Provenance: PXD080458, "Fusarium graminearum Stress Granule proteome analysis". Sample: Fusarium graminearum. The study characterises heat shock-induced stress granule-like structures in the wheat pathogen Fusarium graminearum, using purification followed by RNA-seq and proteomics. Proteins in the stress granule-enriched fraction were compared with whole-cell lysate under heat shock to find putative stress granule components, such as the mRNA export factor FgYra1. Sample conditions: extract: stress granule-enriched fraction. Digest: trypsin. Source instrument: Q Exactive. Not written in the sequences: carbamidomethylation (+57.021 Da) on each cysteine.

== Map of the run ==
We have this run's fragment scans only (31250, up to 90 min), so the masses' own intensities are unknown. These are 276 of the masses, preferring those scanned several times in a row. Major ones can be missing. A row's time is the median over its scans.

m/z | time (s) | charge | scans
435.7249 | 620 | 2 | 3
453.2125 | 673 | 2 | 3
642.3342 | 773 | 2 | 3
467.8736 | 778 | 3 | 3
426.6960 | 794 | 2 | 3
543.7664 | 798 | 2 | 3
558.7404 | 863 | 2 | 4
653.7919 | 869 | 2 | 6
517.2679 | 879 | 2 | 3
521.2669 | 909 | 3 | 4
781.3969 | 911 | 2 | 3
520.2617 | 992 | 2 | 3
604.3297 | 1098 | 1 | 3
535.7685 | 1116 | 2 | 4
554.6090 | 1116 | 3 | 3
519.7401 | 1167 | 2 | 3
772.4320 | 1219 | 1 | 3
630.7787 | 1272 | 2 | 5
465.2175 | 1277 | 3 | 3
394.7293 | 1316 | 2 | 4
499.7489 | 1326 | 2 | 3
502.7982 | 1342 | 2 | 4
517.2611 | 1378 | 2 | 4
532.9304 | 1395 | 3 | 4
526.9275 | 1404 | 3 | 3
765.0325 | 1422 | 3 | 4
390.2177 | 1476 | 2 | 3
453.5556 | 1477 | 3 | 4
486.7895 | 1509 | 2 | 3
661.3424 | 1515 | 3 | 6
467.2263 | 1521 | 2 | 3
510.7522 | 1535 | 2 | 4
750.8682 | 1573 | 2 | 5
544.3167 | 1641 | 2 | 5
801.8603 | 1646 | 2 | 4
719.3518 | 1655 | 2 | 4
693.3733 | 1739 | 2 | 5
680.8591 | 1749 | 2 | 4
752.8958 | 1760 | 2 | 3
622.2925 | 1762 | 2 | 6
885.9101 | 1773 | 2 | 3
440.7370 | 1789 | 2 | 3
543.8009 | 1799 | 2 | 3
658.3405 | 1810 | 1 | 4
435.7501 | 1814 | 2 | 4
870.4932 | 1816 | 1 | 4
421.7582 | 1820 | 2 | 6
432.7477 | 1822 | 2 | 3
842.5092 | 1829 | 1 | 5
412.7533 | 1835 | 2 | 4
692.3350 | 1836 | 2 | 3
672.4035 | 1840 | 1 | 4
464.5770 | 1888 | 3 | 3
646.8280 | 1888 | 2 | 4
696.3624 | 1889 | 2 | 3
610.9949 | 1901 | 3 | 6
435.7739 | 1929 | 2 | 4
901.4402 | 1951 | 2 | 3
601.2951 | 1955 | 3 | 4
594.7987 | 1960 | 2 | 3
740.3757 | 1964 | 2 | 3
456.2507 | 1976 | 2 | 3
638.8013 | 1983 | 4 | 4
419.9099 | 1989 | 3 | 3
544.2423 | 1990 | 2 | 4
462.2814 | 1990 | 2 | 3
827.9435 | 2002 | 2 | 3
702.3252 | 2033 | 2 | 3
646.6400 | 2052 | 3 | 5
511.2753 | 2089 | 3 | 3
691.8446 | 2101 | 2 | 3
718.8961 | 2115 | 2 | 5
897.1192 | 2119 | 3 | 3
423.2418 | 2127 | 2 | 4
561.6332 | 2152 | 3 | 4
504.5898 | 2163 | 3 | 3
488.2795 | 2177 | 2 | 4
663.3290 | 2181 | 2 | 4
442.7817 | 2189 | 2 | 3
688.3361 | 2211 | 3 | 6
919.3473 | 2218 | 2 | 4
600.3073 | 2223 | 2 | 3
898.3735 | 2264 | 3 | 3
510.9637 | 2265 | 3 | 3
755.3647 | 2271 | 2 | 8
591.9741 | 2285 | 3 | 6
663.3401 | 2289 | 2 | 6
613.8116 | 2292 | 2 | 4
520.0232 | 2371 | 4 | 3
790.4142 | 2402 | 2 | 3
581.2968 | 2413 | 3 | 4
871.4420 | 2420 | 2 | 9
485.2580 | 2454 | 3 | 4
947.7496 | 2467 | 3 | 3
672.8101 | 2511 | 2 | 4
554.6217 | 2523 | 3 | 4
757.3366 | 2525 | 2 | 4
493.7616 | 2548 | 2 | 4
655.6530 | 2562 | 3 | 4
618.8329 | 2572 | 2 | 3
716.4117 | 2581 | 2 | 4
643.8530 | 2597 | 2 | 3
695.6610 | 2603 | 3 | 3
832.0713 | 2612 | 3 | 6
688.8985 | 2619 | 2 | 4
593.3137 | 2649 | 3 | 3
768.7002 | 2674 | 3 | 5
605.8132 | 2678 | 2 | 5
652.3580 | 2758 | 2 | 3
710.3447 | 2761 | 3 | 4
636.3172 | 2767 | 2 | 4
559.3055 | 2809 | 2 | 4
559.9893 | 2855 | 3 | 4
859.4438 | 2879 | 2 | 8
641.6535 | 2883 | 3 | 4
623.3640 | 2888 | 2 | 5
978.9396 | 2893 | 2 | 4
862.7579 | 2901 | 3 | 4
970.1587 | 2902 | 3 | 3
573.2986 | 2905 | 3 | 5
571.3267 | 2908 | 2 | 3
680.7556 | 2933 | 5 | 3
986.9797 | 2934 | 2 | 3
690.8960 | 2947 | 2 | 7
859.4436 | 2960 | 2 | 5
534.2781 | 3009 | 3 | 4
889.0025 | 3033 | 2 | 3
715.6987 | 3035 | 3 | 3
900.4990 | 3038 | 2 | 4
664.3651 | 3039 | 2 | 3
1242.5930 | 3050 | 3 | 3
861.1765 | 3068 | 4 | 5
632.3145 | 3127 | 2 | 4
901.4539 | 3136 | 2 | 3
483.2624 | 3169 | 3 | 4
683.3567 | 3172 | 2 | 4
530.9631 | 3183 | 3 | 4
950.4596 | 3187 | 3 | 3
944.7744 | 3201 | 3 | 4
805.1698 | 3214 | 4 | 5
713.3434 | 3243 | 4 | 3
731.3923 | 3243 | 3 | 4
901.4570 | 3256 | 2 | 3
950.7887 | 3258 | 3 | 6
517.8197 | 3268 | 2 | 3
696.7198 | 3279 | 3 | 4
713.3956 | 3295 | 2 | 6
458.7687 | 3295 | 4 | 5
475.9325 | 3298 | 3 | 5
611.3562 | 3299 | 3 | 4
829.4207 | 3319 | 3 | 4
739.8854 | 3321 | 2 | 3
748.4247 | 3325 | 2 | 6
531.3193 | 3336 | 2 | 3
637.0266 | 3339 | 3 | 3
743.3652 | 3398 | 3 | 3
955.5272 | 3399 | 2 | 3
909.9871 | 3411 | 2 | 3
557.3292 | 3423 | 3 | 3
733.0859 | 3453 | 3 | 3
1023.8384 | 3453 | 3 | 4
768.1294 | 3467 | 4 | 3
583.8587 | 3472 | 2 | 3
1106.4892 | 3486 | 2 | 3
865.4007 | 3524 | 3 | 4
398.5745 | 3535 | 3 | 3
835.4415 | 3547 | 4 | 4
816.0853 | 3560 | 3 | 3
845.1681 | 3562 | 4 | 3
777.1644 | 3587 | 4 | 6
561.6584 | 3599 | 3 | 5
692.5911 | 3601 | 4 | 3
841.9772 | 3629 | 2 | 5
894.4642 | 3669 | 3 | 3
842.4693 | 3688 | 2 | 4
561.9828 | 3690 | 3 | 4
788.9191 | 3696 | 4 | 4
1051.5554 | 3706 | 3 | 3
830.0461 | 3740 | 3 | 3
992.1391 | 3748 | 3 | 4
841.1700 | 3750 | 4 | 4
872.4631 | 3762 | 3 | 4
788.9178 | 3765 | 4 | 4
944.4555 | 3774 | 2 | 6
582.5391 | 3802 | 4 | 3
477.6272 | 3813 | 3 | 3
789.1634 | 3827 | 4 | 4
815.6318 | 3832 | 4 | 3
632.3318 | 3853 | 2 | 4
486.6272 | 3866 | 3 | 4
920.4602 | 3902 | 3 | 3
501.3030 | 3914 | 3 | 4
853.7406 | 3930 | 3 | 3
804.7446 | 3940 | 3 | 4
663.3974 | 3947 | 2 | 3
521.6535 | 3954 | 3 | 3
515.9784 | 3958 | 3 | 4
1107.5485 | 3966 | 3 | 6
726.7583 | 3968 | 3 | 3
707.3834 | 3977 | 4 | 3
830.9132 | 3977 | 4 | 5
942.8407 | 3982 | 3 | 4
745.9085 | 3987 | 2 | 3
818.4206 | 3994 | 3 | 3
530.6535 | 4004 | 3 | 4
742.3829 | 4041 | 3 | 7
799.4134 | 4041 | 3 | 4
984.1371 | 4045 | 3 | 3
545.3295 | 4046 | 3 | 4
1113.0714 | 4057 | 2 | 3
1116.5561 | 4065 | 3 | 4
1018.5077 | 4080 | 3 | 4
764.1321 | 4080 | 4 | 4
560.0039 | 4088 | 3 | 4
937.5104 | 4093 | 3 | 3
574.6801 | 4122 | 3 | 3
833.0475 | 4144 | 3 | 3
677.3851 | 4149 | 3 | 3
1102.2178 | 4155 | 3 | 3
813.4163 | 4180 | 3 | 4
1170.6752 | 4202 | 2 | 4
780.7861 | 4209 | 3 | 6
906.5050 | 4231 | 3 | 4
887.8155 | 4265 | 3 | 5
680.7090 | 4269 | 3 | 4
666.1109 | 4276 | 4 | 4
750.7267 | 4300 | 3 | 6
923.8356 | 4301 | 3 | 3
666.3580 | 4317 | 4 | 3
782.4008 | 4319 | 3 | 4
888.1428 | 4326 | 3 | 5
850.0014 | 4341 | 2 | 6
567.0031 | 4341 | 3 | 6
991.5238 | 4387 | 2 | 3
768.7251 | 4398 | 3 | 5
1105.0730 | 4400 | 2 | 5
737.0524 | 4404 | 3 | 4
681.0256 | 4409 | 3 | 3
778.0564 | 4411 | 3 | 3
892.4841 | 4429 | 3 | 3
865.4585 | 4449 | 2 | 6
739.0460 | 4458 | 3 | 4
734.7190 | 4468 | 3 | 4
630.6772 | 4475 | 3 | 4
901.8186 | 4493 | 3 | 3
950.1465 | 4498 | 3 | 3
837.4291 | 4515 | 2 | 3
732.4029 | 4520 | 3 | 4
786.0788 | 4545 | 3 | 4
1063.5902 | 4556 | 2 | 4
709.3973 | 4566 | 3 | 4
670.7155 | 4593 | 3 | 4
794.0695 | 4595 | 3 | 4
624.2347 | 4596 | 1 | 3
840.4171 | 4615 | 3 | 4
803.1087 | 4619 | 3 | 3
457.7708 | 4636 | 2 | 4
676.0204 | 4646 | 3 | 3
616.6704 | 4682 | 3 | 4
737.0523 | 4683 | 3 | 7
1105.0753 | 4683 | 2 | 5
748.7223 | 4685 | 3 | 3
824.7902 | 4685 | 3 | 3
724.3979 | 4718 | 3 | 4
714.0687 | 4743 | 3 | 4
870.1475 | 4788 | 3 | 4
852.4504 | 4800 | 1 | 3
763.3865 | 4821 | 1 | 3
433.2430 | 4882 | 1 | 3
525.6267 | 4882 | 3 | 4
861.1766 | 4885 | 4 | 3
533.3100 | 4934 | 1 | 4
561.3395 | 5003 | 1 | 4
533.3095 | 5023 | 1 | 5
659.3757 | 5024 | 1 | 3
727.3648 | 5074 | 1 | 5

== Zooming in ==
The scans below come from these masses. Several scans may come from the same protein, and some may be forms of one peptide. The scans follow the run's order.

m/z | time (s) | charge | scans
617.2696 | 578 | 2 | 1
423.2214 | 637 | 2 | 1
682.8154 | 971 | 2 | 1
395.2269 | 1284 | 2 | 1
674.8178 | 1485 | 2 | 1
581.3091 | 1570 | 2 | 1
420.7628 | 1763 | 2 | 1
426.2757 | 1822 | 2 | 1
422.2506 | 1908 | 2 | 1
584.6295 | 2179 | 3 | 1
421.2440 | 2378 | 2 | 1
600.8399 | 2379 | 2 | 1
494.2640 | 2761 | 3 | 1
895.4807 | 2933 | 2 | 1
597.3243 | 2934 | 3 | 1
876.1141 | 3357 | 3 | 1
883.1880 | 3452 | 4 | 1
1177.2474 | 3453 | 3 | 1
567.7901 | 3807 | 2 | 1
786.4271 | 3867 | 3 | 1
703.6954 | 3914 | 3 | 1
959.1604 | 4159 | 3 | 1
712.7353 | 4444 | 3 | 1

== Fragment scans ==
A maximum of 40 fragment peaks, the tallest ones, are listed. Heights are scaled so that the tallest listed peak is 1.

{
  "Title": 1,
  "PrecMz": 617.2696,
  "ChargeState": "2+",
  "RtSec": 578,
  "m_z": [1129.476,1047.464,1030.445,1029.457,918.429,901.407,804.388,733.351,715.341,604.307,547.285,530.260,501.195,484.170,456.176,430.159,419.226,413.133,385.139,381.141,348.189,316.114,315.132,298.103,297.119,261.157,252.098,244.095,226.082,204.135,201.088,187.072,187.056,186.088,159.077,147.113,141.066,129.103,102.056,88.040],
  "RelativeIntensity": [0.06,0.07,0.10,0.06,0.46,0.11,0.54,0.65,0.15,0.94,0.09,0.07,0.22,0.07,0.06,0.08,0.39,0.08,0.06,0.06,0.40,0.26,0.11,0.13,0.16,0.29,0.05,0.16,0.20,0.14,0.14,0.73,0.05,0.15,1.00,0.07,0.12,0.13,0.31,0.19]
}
Proposed sequence: DAENAEGQASGGK
How sure: 99%
Protein: NEDD8-conjugating enzyme UBC12 (FUG_LOCUS35184, A0A4U9EPQ0, Gibberella zeae)
Peaks accounted for: 88.04 = a1; 102.06 = immonium E; 129.10 = y1-H2O; 147.11 = y1; 159.08 = a2; 186.09 = int(NA); 187.07 = b2; 201.09 = int(AE); 204.14 = y2; 226.08 = int(EN-H2O); 244.10 = int(EN); 261.16 = y3; 297.12 = int(AEN-H2O); 298.10 = b3-H2O; 315.13 = int(AEN); 316.11 = b3; 348.19 = y4; 413.13 = b4-NH3; 419.23 = y5; 430.16 = b4; 484.17 = b5-NH3; 501.20 = b5; 530.26 = y6-NH3; 547.29 = y6; 604.31 = y7; 715.34 = y8-H2O; 733.35 = y8; 804.39 = y9; 901.41 = y10-NH3; 918.43 = y10; 1029.46 = y11-H2O; 1030.45 = y11-NH3; 1047.46 = y11

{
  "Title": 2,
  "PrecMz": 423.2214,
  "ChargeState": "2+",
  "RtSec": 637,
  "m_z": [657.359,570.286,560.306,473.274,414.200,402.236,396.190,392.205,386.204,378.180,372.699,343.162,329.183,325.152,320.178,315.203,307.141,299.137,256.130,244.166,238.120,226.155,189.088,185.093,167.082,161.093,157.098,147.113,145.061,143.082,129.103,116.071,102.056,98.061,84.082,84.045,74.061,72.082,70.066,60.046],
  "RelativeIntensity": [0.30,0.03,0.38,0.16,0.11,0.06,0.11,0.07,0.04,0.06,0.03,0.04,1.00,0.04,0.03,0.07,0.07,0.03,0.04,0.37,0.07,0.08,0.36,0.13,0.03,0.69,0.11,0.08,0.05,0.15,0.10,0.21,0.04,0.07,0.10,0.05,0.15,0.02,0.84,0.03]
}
Proposed sequence: TSPSASAPK
How sure: 99%
Protein: Chromosome 1, complete genome (FG01540.1, I1RD51, Gibberella zeae)
Peaks accounted for: 60.05 = immonium S; 70.07 = immonium P; 74.06 = a1; 84.08 = immonium K-NH3; 129.10 = y1-H2O; 147.11 = y1; 157.10 = int(SP-CO); 161.09 = a2; 167.08 = int(SP-H2O); 185.09 = int(SP); 189.09 = b2; 226.16 = y2-H2O; 238.12 = int(PSA-H2O); 244.17 = y2; 256.13 = int(PSA); 315.20 = y3; 320.18 = y7-H2O^2; 329.18 = y7^2; 343.16 = int(SPSA); 372.70 = y8^2; 402.24 = y4; 414.20 = int(PSASA); 473.27 = y5; 560.31 = y6; 657.36 = y7

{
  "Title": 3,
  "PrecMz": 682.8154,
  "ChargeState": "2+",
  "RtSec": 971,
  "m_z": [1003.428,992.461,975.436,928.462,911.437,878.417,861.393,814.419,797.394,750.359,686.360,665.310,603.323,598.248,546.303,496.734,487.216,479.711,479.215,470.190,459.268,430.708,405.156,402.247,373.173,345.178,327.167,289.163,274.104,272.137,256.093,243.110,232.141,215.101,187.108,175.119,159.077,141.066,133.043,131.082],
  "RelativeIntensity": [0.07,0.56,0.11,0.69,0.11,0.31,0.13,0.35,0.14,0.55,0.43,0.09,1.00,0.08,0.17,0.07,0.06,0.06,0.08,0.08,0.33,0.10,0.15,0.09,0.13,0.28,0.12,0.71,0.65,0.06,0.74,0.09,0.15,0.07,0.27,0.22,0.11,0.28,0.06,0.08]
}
Proposed sequence: GTDVNQM(+15.99)GSGIGGR
How sure: 99%
Protein: Chromosome 1, complete genome (FG01540.1, I1RD51, Gibberella zeae)
Peaks accounted for: 131.08 = a2; 141.07 = b2-H2O; 159.08 = b2; 175.12 = y1; 232.14 = y2; 243.11 = int(NQ); 256.09 = b3-H2O; 272.14 = y3-NH3; 274.10 = b3; 289.16 = y3; 345.18 = a4; 373.17 = b4; 402.25 = y4; 430.71 = y9-H2O^2; 459.27 = y5; 470.19 = b5-NH3; 487.22 = b5; 496.73 = y10^2; 546.30 = y6; 598.25 = b6-NH3; 603.32 = y7; 686.36 = y8-CH4SO; 750.36 = y8; 814.42 = y9-CH4SO; 861.39 = y9-NH3; 878.42 = y9; 928.46 = y10-CH4SO; 975.44 = y10-NH3; 992.46 = y10

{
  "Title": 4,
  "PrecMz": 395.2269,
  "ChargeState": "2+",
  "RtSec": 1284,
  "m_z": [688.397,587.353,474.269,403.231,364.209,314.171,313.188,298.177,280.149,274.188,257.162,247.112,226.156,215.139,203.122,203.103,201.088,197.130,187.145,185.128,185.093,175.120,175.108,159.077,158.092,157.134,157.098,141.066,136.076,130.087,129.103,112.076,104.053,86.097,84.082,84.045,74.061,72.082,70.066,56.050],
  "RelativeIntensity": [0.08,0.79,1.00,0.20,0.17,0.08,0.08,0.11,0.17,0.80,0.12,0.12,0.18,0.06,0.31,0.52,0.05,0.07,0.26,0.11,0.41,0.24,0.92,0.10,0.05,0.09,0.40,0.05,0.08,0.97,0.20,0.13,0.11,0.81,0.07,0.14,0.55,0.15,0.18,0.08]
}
Proposed sequence: TTLAEVR
How sure: 99%
Protein: histidinol-phosphate transaminase (FUG_LOCUS511579, A0A4E9EJN2, Gibberella zeae)
Peaks accounted for: 72.08 = immonium V; 74.06 = a1; 84.05 = immonium E-H2O; 86.10 = immonium L/I; 157.13 = int(LA-CO); 158.09 = y1-NH3; 175.11 = a2; 175.12 = y1; 185.09 = b2-H2O; 185.13 = int(LA); 187.15 = int(TL-CO); 197.13 = int(TL-H2O); 201.09 = int(AE); 203.10 = b2; 215.14 = int(TL); 257.16 = y2-NH3; 274.19 = y2; 298.18 = b3-H2O; 314.17 = int(LAE); 403.23 = y3; 474.27 = y4; 587.35 = y5; 688.40 = y6

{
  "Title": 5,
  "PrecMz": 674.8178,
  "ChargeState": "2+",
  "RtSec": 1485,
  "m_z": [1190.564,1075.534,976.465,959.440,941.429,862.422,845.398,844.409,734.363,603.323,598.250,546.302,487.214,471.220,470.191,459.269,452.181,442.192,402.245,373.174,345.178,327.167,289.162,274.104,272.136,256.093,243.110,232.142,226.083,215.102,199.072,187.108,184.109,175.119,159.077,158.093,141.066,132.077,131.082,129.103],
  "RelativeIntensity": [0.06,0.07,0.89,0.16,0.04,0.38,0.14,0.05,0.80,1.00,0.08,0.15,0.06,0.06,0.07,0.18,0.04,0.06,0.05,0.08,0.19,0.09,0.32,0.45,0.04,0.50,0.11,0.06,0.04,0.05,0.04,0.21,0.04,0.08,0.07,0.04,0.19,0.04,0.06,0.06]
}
Relative to scan 3, the neutral mass is about 16.00 Da lighter. Shared peaks include that scan's b5, y1, y2, y3, y4, y5, y6 and y7. Moved by the same mass: that scan's y8 to 734.36, y9 to 862.42, y10 to 976.47.
Proposed sequence: GTDVNQMGSGIGGR
How sure: 99%
Protein: Chromosome 1, complete genome (FG01540.1, I1RD51, Gibberella zeae)
Peaks accounted for: 131.08 = a2; 141.07 = b2-H2O; 158.09 = y1-NH3; 159.08 = b2; 175.12 = y1; 187.11 = int(DV-CO); 215.10 = int(DV); 232.14 = y2; 243.11 = int(NQ); 256.09 = b3-H2O; 272.14 = y3-NH3; 274.10 = b3; 289.16 = y3; 345.18 = a4; 373.17 = b4; 402.25 = y4; 459.27 = y5; 470.19 = b5-NH3; 487.21 = b5; 546.30 = y6; 598.25 = b6-NH3; 603.32 = y7; 734.36 = y8; 844.41 = y9-H2O; 845.40 = y9-NH3; 862.42 = y9; 959.44 = y10-NH3; 976.47 = y10; 1075.53 = y11; 1190.56 = y12

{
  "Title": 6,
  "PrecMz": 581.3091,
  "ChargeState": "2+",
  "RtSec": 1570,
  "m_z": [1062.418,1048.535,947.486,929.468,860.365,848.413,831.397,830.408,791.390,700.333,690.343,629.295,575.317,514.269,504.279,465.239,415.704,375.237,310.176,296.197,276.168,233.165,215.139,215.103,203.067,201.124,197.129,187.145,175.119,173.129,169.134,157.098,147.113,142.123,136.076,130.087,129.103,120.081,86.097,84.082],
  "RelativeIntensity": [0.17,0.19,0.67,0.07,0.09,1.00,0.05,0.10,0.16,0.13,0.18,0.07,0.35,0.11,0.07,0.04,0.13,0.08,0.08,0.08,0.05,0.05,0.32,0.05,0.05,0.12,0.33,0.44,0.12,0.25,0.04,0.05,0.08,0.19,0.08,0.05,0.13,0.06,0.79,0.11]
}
Proposed sequence: ITVGTDAEVTR
How sure: 99%
Protein: histidinol-phosphate transaminase (FUG_LOCUS511579, A0A4E9EJN2, Gibberella zeae)
Peaks accounted for: 86.10 = immonium L/I; 129.10 = int(VG-CO); 157.10 = int(VG); 173.13 = int(TV-CO); 175.12 = y1; 187.15 = a2; 197.13 = b2-H2O; 201.12 = int(TV); 215.14 = b2; 276.17 = y2; 296.20 = b3-H2O; 375.24 = y3; 415.70 = y8-H2O^2; 465.24 = y9-H2O^2; 504.28 = y4; 575.32 = y5; 690.34 = y6; 791.39 = y7; 830.41 = y8-H2O; 848.41 = y8; 929.47 = y9-H2O; 947.49 = y9; 1048.54 = y10

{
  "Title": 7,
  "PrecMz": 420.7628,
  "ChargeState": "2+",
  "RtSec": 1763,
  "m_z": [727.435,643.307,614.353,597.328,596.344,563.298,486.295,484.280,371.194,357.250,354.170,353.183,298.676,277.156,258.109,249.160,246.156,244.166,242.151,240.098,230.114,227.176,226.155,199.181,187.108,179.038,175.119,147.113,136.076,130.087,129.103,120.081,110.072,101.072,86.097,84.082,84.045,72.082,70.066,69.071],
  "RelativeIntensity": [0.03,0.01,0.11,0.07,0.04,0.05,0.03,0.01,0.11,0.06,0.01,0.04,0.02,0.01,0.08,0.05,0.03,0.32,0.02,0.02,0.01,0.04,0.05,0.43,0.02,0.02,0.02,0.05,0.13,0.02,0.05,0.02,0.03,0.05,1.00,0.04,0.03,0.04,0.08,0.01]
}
Proposed sequence: LIQELPK
How sure: 99%
Protein: histidinol-phosphate transaminase (FUG_LOCUS511579, A0A4E9EJN2, Gibberella zeae)
Peaks accounted for: 70.07 = immonium P; 84.05 = immonium E-H2O; 84.08 = immonium K-NH3; 86.10 = immonium L/I; 101.07 = immonium Q; 129.10 = y1-H2O; 130.09 = y1-NH3; 147.11 = y1; 199.18 = a2; 226.16 = y2-H2O; 227.18 = b2; 230.11 = int(QE-CO); 240.10 = int(QE-H2O); 242.15 = int(IQ); 244.17 = y2; 258.11 = int(QE); 298.68 = y5-H2O^2; 353.18 = int(IQE-H2O); 357.25 = y3; 371.19 = int(IQE); 484.28 = b4; 486.30 = y4; 596.34 = y5-H2O; 597.33 = y5-NH3; 614.35 = y5; 727.44 = y6

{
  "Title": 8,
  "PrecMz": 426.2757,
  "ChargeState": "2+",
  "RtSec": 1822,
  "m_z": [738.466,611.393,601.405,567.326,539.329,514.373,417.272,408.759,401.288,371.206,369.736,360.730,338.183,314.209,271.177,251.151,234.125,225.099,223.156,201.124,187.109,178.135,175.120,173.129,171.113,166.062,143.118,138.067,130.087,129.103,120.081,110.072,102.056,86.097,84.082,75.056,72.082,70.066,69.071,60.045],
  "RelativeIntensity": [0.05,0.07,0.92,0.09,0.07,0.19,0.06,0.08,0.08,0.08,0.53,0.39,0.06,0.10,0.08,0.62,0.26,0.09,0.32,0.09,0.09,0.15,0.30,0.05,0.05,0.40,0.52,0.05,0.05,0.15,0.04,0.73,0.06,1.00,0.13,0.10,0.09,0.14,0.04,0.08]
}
Proposed sequence: LHSILIR
How sure: 98%
Protein: Chromosome 1, complete genome (FG01540.1, I1RD51, Gibberella zeae)
Peaks accounted for: 60.05 = immonium S; 86.10 = immonium L/I; 110.07 = immonium H; 173.13 = int(SI-CO); 175.12 = y1; 201.12 = int(SI); 223.16 = a2; 225.10 = int(HS); 251.15 = b2; 271.18 = y2-NH3; 314.21 = int(SIL); 338.18 = b3; 360.73 = y6-H2O^2; 369.74 = y6^2; 401.29 = y3; 417.27 = prec-H2O^2; 514.37 = y4; 601.41 = y5; 738.47 = y6

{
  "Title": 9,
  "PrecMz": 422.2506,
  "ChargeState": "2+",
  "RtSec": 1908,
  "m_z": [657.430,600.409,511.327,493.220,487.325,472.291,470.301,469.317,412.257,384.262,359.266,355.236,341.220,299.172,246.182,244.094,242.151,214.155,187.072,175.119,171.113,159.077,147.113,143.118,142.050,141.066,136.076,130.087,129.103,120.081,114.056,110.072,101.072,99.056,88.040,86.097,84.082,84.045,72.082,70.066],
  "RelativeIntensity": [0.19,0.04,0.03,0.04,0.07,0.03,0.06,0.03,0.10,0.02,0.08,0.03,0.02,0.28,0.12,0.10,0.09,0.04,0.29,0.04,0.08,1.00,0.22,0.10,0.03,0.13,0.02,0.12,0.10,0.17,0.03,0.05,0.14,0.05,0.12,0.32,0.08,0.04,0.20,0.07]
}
Proposed sequence: DAGLQIVK
How sure: 99%
Protein: Chromosome 1, complete genome (FG01540.1, I1RD51, Gibberella zeae)
Peaks accounted for: 72.08 = immonium V; 84.05 = immonium Q-NH3; 84.08 = immonium K-NH3; 86.10 = immonium L/I; 88.04 = a1; 101.07 = immonium Q; 129.10 = y1-H2O; 130.09 = y1-NH3; 143.12 = int(GL-CO); 147.11 = y1; 159.08 = a2; 171.11 = int(GL); 187.07 = b2; 214.16 = int(LQ-CO); 242.15 = int(LQ); 244.09 = b3; 246.18 = y2; 299.17 = int(GLQ); 341.22 = int(QIV); 355.24 = int(LQI); 359.27 = y3; 412.26 = int(GLQI); 469.32 = y4-H2O; 470.30 = y4-NH3; 487.33 = y4; 600.41 = y5; 657.43 = y6

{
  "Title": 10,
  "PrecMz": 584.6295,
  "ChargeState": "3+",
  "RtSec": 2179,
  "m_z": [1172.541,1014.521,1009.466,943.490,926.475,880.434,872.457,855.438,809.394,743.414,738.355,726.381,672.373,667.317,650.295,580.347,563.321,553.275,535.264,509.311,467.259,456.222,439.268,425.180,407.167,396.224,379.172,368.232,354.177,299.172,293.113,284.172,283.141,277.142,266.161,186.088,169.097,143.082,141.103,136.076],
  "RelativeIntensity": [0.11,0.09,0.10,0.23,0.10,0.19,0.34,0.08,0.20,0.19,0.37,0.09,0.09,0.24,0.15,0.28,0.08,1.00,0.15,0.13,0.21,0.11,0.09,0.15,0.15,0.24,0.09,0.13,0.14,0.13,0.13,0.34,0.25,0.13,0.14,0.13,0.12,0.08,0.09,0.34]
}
Proposed sequence: APANIIYEAAANPGDHK
How sure: 98%
Protein: Chromosome 1, complete genome (FG01540.1, I1RD51, Gibberella zeae)
Peaks accounted for: 136.08 = immonium Y; 141.10 = a2; 143.08 = int(AA); 169.10 = b2; 186.09 = int(AN); 266.16 = y2-H2O; 277.14 = y5^2; 283.14 = int(PAN); 284.17 = y2; 293.11 = int(YE); 299.17 = int(ANI); 354.18 = b4; 396.22 = int(PANI); 407.17 = int(PGDH); 439.27 = a5; 456.22 = y4; 467.26 = b5; 509.31 = int(PANII); 535.26 = y5-H2O; 553.28 = y5; 563.32 = b6-NH3; 580.35 = b6; 650.30 = y6-NH3; 667.32 = y6; 672.37 = int(PANIIY); 726.38 = b7-NH3; 738.36 = y7; 743.41 = b7; 809.39 = y8; 855.44 = b8-NH3; 872.46 = b8; 880.43 = y9; 926.48 = b9-NH3; 943.49 = b9; 1009.47 = y10; 1014.52 = b10; 1172.54 = y11

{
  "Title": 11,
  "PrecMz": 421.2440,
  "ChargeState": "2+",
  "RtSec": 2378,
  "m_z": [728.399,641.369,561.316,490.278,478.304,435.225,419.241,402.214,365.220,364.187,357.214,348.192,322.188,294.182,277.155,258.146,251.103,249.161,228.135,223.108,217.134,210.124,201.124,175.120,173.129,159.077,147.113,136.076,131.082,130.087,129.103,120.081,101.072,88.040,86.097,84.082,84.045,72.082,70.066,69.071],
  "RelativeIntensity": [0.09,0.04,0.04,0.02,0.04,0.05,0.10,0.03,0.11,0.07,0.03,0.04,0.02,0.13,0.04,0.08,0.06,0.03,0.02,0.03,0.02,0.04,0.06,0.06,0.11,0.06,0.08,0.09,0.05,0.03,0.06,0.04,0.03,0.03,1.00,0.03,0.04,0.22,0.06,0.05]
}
Proposed sequence: ISYIAFK
How sure: 99%
Protein: Chromosome 1, complete genome (FG01540.1, I1RD51, Gibberella zeae)
Peaks accounted for: 84.08 = immonium K-NH3; 86.10 = immonium L/I; 120.08 = immonium F; 129.10 = y1-H2O; 130.09 = y1-NH3; 136.08 = immonium Y; 147.11 = y1; 173.13 = a2; 201.12 = b2; 223.11 = int(SY-CO); 251.10 = int(SY); 277.16 = y2-NH3; 294.18 = y2; 348.19 = y3-NH3; 364.19 = b3; 365.22 = y3; 435.23 = int(SYIA); 478.30 = y4; 641.37 = y5; 728.40 = y6
Probably mixed in: SAVVQVDAAPFR [z=3] - 159.08 = b2; 175.12 = y1; 258.15 = b3; 322.19 = y2; 357.21 = b4; 419.24 = y3; 490.28 = y4; 561.32 = y5

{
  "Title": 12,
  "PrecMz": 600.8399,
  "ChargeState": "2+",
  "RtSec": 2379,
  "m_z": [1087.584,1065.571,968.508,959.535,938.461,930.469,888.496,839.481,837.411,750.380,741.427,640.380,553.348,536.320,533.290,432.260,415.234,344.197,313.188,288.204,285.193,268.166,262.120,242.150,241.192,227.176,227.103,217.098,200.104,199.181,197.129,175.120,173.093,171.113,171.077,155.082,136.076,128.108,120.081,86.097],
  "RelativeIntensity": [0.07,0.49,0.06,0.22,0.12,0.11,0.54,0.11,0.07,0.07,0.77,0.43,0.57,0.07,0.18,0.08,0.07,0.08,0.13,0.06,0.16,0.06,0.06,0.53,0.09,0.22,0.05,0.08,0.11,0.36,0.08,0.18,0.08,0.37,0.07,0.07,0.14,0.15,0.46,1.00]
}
Proposed sequence: LGAAFTSPPIAR
How sure: 99%
Protein: histidinol-phosphate transaminase (FUG_LOCUS511579, A0A4E9EJN2, Gibberella zeae)
Peaks accounted for: 86.10 = immonium L/I; 120.08 = immonium F; 171.11 = b2; 175.12 = y1; 200.10 = int(GAA); 242.15 = b3; 285.19 = a4; 313.19 = b4; 536.32 = y5-NH3; 553.35 = y5; 640.38 = y6; 741.43 = y7; 888.50 = y8; 959.54 = y9; 1087.58 = y11

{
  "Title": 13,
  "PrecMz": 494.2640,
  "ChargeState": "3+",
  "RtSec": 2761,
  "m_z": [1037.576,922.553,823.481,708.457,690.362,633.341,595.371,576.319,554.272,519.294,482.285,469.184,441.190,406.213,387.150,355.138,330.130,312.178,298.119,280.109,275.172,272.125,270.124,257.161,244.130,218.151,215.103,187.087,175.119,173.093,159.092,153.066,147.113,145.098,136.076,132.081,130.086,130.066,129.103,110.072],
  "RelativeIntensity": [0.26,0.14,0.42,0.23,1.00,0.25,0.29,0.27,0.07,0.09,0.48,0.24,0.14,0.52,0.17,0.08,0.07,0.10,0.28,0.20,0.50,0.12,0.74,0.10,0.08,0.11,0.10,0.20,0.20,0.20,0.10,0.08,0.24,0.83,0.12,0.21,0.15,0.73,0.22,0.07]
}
Proposed sequence: TAN(+0.98)GVDVDLLGLHR
How sure: 95%
Protein: histidinol-phosphate transaminase (FUG_LOCUS511579, A0A4E9EJN2, Gibberella zeae)
Peaks accounted for: 110.07 = immonium H; 145.10 = a2; 173.09 = b2; 175.12 = y1; 215.10 = int(VD); 272.13 = int(N(+0.98)GV); 312.18 = y2; 330.13 = int(DVD); 387.15 = int(N(+0.98)GVD); 482.29 = y4; 519.29 = y9^2; 595.37 = y5; 690.36 = y13^2; 708.46 = y6; 823.48 = y7; 922.55 = y8; 1037.58 = y9

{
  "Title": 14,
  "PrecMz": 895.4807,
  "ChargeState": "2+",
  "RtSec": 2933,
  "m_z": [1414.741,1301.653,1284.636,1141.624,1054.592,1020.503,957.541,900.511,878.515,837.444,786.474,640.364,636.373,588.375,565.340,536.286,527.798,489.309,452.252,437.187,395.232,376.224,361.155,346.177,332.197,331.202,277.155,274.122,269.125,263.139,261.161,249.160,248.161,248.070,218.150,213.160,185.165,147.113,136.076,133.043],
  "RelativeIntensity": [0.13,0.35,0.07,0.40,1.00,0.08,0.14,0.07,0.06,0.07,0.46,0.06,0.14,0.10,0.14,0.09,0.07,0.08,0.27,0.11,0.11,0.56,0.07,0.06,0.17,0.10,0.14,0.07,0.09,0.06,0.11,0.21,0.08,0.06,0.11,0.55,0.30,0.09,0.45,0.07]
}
Proposed sequence: LVYLCSPGNPTGSLLAK
How sure: 99%
Protein: histidinol-phosphate transaminase (FUG_LOCUS511579, A0A4E9EJN2, Gibberella zeae)
Peaks accounted for: 133.04 = immonium C(cam); 136.08 = immonium Y; 147.11 = y1; 185.17 = a2; 213.16 = b2; 218.15 = y2; 248.07 = int(CS); 249.16 = int(YL-CO); 263.14 = int(VY); 269.13 = int(PGN); 274.12 = int(LC); 277.16 = int(YL); 361.16 = int(LCS); 376.22 = b3; 437.19 = int(YLC); 489.31 = b4; 527.80 = y11^2; 588.38 = y6; 786.47 = y8; 900.51 = y9; 957.54 = y10; 1054.59 = y11; 1141.62 = y12; 1284.64 = y13-NH3; 1301.65 = y13; 1414.74 = y14

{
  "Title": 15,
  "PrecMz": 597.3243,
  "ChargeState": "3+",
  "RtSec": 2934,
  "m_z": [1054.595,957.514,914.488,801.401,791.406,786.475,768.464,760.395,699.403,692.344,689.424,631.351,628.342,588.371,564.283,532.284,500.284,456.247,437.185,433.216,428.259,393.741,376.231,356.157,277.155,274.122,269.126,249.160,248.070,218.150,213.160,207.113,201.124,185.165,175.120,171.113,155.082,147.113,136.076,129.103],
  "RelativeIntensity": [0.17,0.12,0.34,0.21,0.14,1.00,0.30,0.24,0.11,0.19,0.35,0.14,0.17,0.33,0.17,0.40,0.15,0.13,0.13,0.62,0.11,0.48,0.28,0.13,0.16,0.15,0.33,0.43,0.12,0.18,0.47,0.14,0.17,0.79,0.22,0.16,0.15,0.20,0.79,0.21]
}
The same neutral mass as scan 14, at another charge and at about the same time. Shared peaks include that scan's b2, y1, y2, y6, y8 and y11.
Proposed sequence: LVYLCSPGNPTGSLLAK
How sure: 90%
Protein: histidinol-phosphate transaminase (FUG_LOCUS511579, A0A4E9EJN2, Gibberella zeae)
Peaks accounted for: 129.10 = y1-H2O; 136.08 = immonium Y; 147.11 = y1; 155.08 = int(PG); 185.17 = a2; 201.12 = y2-NH3; 213.16 = b2; 218.15 = y2; 248.07 = int(CS); 249.16 = int(YL-CO); 269.13 = int(PGN); 274.12 = int(LC); 277.16 = int(YL); 356.16 = int(SPGN); 393.74 = y8^2; 437.19 = int(YLC); 456.25 = int(PTGSL); 588.37 = y6; 689.42 = y7; 768.46 = y8-H2O; 786.48 = y8; 1054.60 = y11

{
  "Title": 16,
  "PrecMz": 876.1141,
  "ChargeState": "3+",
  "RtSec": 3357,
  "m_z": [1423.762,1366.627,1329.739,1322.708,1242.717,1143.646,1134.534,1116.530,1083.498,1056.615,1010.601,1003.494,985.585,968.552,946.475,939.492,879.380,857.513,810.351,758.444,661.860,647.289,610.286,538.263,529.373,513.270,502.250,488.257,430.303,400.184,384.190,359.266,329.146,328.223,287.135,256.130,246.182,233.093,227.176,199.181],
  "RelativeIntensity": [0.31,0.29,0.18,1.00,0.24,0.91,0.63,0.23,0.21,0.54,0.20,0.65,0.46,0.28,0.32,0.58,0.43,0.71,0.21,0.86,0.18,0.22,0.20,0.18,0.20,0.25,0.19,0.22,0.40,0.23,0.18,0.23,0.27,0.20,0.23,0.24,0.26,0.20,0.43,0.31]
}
Proposed sequence: ILTCPPTYGMYSVSAQVNDVALVK
How sure: 99%
Protein: histidinol-phosphate transaminase (FUG_LOCUS511579, A0A4E9EJN2, Gibberella zeae)
Peaks accounted for: 199.18 = a2; 227.18 = b2; 246.18 = y2; 287.14 = int(SAQ); 328.22 = b3; 329.15 = int(VND); 359.27 = y3; 400.18 = int(NDVA); 430.30 = y4; 488.26 = b4; 529.37 = y5; 647.29 = int(PPTYGM); 758.44 = y7; 857.51 = y8; 946.48 = b8; 968.55 = y9-NH3; 985.59 = y9; 1003.49 = b9; 1056.62 = y10; 1116.53 = b10-H2O; 1134.53 = b10; 1143.65 = y11; 1242.72 = y12; 1329.74 = y13; 1366.63 = b12-H2O

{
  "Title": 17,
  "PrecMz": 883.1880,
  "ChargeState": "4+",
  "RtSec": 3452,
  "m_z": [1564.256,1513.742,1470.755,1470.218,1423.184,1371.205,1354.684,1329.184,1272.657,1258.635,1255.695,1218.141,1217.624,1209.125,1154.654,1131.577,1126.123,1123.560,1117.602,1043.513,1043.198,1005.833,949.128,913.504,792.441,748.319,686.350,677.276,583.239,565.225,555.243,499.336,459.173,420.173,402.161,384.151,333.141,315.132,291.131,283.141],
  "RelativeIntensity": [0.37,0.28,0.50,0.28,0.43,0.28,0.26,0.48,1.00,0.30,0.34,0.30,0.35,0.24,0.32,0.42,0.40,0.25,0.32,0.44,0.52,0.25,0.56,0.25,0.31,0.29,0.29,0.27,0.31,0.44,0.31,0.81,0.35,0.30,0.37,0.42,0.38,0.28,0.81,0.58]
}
Proposed sequence: DDLDFAAAEESDPVQTLELSQTGDLQEIPVKR
How sure: 90%
Protein: Chromosome 1, complete genome (FG01540.1, I1RD51, Gibberella zeae)
Peaks accounted for: 402.16 = int(QTGD); 459.17 = b4; 499.34 = y4; 677.28 = b6; 748.32 = b7; 792.44 = y14^2; 913.50 = y16^2; 1117.60 = y20-NH3^2; 1126.12 = y20^2; 1154.65 = y10; 1218.14 = y22-H2O^2; 1255.70 = y11

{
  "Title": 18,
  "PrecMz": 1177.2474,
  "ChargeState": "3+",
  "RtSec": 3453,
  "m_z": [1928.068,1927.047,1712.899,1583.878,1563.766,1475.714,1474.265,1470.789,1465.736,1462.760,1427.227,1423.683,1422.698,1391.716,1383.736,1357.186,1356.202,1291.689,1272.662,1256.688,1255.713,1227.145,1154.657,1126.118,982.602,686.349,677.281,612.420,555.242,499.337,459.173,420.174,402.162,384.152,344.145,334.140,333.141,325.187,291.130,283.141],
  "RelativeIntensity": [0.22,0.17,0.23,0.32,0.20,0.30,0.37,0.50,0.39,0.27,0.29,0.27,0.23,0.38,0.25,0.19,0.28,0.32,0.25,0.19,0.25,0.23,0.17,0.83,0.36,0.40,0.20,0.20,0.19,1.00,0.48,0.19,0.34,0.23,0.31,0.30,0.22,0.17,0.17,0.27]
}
The same neutral mass as scan 17, in a different charge state and at about the same time. Recurring here: that scan's b4, b6, y4, y10, y11 and y20^2.
Proposed sequence: DDLDFAAAEESDPVQTLELSQTGDLQEIPVKR
How sure: 99%
Protein: Chromosome 1, complete genome (FG01540.1, I1RD51, Gibberella zeae)
Peaks accounted for: 325.19 = int(PVQ); 334.14 = int(DFA); 344.15 = b3; 402.16 = int(QTGD); 459.17 = b4; 499.34 = y4; 612.42 = y5; 677.28 = b6; 982.60 = y8; 1126.12 = y20^2; 1154.66 = y10; 1227.15 = y22^2; 1255.71 = y11; 1291.69 = y23^2; 1356.20 = y24^2; 1383.74 = y12; 1391.72 = y25^2; 1427.23 = y26^2; 1462.76 = y27^2; 1470.79 = y13; 1583.88 = y14; 1712.90 = y15; 1927.05 = y17

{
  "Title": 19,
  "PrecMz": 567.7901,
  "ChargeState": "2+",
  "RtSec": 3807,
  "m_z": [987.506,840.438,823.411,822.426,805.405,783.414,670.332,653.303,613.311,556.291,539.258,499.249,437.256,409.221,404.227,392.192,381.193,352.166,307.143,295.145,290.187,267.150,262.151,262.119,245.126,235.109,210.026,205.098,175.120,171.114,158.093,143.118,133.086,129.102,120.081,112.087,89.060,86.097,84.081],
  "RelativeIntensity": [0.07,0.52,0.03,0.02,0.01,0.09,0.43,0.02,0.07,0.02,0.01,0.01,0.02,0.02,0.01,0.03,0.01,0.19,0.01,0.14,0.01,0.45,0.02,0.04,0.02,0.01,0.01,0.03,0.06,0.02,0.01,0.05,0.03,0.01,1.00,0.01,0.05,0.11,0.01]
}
Proposed sequence: FFGIGGFFSR
How sure: 99%
Protein: J domain-containing protein (FUG_LOCUS392105, A0A2H3GL00, Gibberella zeae)
Peaks accounted for: 86.10 = immonium L/I; 112.09 = immonium R-NH3; 120.08 = immonium F; 143.12 = int(GI-CO); 158.09 = y1-NH3; 171.11 = int(GI); 175.12 = y1; 205.10 = int(FG); 235.11 = int(FS); 245.13 = y2-NH3; 262.12 = int(GGF); 262.15 = y2; 267.15 = a2; 295.15 = b2; 352.17 = b3; 392.19 = y3-NH3; 409.22 = y3; 539.26 = y4-NH3; 556.29 = y4; 613.31 = y5; 653.30 = y6-NH3; 670.33 = y6; 783.41 = y7; 822.43 = y8-H2O; 823.41 = y8-NH3; 840.44 = y8; 987.51 = y9

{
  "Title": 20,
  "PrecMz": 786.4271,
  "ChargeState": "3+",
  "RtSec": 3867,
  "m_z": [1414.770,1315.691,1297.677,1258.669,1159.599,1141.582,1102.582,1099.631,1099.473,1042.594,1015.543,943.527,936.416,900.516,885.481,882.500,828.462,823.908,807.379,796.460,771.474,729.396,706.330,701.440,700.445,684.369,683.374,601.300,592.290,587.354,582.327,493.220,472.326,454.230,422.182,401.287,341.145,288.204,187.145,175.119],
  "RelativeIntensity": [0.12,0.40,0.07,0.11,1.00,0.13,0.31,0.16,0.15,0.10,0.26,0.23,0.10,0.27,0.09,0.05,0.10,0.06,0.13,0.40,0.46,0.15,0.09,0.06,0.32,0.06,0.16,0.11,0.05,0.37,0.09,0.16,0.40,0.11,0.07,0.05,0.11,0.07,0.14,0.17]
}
Proposed sequence: TLKPENLFVGVGSDEAIDALLR
How sure: 99%
Protein: histidinol-phosphate transaminase (FUG_LOCUS511579, A0A4E9EJN2, Gibberella zeae)
Peaks accounted for: 175.12 = y1; 187.15 = a2; 288.20 = y2; 341.15 = int(PEN); 401.29 = y3; 454.23 = int(PENL); 472.33 = y4; 587.35 = y5; 601.30 = int(PENLF); 683.37 = b6; 771.47 = y7; 796.46 = b7; 882.50 = y8-H2O; 900.52 = y8; 943.53 = b8; 1015.54 = y9; 1042.59 = b9; 1102.58 = y10; 1141.58 = y11-H2O; 1159.60 = y11; 1258.67 = y12; 1297.68 = y13-H2O; 1315.69 = y13; 1414.77 = y14

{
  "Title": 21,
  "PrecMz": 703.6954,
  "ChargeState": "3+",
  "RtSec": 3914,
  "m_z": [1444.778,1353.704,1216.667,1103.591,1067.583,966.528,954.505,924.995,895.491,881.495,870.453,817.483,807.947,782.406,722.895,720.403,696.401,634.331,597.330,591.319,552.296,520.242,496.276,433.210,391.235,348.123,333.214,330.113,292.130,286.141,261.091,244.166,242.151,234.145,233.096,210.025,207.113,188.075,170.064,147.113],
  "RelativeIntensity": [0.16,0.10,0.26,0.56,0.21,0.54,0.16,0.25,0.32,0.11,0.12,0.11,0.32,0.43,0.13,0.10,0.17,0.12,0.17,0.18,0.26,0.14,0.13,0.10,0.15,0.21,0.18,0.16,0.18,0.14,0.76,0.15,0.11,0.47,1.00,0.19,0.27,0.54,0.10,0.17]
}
Proposed sequence: MESFGIDILHAIGQTYVSK
How sure: 99%
Protein: J domain-containing protein (FUG_LOCUS392105, A0A2H3GL00, Gibberella zeae)
Peaks accounted for: 147.11 = y1; 233.10 = a2; 234.15 = y2; 242.15 = int(AIG); 261.09 = b2; 286.14 = int(GID); 292.13 = int(SFG); 330.11 = b3-H2O; 333.21 = y3; 348.12 = b3; 433.21 = int(FGID); 496.28 = y4; 552.30 = y10^2; 597.33 = y5; 722.90 = y13^2; 782.41 = y7; 807.95 = y15^2; 895.49 = y8; 925.00 = y17^2; 966.53 = y9; 1103.59 = y10; 1216.67 = y11; 1444.78 = y13

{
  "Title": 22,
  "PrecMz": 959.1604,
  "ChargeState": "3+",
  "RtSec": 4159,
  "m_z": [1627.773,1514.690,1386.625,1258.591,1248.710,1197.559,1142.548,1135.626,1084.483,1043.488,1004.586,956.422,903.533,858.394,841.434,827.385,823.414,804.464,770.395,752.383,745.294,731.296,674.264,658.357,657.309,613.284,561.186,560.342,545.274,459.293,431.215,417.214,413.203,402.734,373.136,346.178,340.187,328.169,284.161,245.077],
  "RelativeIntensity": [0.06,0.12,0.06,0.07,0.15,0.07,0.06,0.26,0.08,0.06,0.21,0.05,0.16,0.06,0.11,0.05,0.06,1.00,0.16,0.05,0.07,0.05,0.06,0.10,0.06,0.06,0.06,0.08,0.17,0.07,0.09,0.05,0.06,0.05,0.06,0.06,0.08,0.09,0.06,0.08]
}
Proposed sequence: LSTEPELASDVDEQLLMTVPFTAQIK
How sure: 99%
Protein: Chromosome 1, complete genome (FG01540.1, I1RD51, Gibberella zeae)
Peaks accounted for: 245.08 = int(DE); 284.16 = b3-H2O; 328.17 = int(LMT-H2O); 340.19 = int(PEL); 346.18 = int(LMT); 373.14 = int(DEQ); 402.73 = y7^2; 413.20 = b4-H2O; 417.21 = int(PFTA); 431.22 = b4; 459.29 = y4; 545.27 = int(PFTAQ); 560.34 = y5; 613.28 = int(PELASD); 657.31 = b6; 658.36 = int(PFTAQI); 752.38 = b7-H2O; 770.40 = b7; 804.46 = y7; 823.41 = b8-H2O; 841.43 = b8; 903.53 = y8; 1004.59 = y9; 1043.49 = b10; 1135.63 = y10; 1142.55 = b11; 1248.71 = y11; 1386.63 = b13; 1514.69 = b14; 1627.77 = b15

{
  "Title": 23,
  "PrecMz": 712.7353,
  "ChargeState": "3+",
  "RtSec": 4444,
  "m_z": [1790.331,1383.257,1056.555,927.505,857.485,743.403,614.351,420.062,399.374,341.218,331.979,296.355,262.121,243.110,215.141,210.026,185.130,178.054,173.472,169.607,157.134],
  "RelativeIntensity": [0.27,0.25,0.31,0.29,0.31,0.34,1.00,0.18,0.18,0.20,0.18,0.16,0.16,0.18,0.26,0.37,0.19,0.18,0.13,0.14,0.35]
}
Proposed sequence: AIAGSVLGGQILEALEPLAEGK
How sure: 60%
Lower-ranked matches: something else (confidence 40%)
Protein: Acid phosphatase (FUG_LOCUS431776, A0A2H3FSB5, Gibberella zeae), if the peptide is right
Peaks accounted for: 157.13 = a2; 185.13 = b2; 243.11 = int(GGQ); 614.35 = y6; 743.40 = y7; 927.51 = y9; 1056.56 = y10

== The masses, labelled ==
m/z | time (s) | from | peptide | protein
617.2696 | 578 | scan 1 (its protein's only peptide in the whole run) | DAENAEGQASGGK | NEDD8-conjugating enzyme UBC12 (A0A4U9EPQ0) (rests on one peptide)
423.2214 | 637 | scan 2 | TSPSASAPK | Chromosome 1, complete genome (I1RD51)
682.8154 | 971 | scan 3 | GTDVNQM(+15.99)GSGIGGR | Chromosome 1, complete genome (I1RD51)
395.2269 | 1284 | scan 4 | TTLAEVR | histidinol-phosphate transaminase (A0A4E9EJN2)
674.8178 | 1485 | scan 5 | GTDVNQMGSGIGGR | Chromosome 1, complete genome (I1RD51)
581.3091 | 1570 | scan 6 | ITVGTDAEVTR | histidinol-phosphate transaminase (A0A4E9EJN2)
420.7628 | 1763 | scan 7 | LIQELPK | histidinol-phosphate transaminase (A0A4E9EJN2)
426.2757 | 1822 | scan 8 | LHSILIR | Chromosome 1, complete genome (I1RD51)
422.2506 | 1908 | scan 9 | DAGLQIVK | Chromosome 1, complete genome (I1RD51)
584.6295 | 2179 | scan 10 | APANIIYEAAANPGDHK | Chromosome 1, complete genome (I1RD51)
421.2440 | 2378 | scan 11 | ISYIAFK | Chromosome 1, complete genome (I1RD51)
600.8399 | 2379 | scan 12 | LGAAFTSPPIAR | histidinol-phosphate transaminase (A0A4E9EJN2)
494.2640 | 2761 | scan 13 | TAN(+0.98)GVDVDLLGLHR | histidinol-phosphate transaminase (A0A4E9EJN2)
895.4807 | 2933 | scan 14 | LVYLCSPGNPTGSLLAK | histidinol-phosphate transaminase (A0A4E9EJN2)
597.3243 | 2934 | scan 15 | LVYLCSPGNPTGSLLAK | histidinol-phosphate transaminase (A0A4E9EJN2)
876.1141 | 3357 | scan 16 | ILTCPPTYGMYSVSAQVNDVALVK | histidinol-phosphate transaminase (A0A4E9EJN2)
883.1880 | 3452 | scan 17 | DDLDFAAAEESDPVQTLELSQTGDLQEIPVKR | Chromosome 1, complete genome (I1RD51)
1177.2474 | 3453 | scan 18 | DDLDFAAAEESDPVQTLELSQTGDLQEIPVKR | Chromosome 1, complete genome (I1RD51)
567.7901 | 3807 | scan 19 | FFGIGGFFSR | J domain-containing protein (A0A2H3GL00)
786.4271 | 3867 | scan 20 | TLKPENLFVGVGSDEAIDALLR | histidinol-phosphate transaminase (A0A4E9EJN2)
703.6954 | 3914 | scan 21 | MESFGIDILHAIGQTYVSK | J domain-containing protein (A0A2H3GL00)
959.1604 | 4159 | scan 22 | LSTEPELASDVDEQLLMTVPFTAQIK | Chromosome 1, complete genome (I1RD51)
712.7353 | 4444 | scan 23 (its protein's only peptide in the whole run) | AIAGSVLGGQILEALEPLAEGK (uncertain) | Acid phosphatase (A0A2H3FSB5), if the peptide is right (rests on one peptide)

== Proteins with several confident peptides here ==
- Scans 2, 3, 5, 8, 9, 10, 11, 17, 18 and 22: 8 peptides of Chromosome 1, complete genome (FG01540.1, I1RD51, Gibberella zeae). These scans cover residues 52-59, 66-107, 116-147, 174-180, 189-205 and 208-221 of its 225 residues.
- Scans 4, 6, 7, 12, 13, 14, 15, 16 and 20: 8 peptides of histidinol-phosphate transaminase (FUG_LOCUS511579, A0A4E9EJN2, Gibberella zeae). These scans cover residues 109-122, 148-169, 179-202, 230-246, 305-316, 361-367, 429-439 and 446-452 of its 454 residues.
- Scans 19 and 21: 2 peptides of J domain-containing protein (FUG_LOCUS392105, A0A2H3GL00, Gibberella zeae). These scans cover residues 336-354 and 364-373 of its 537 residues.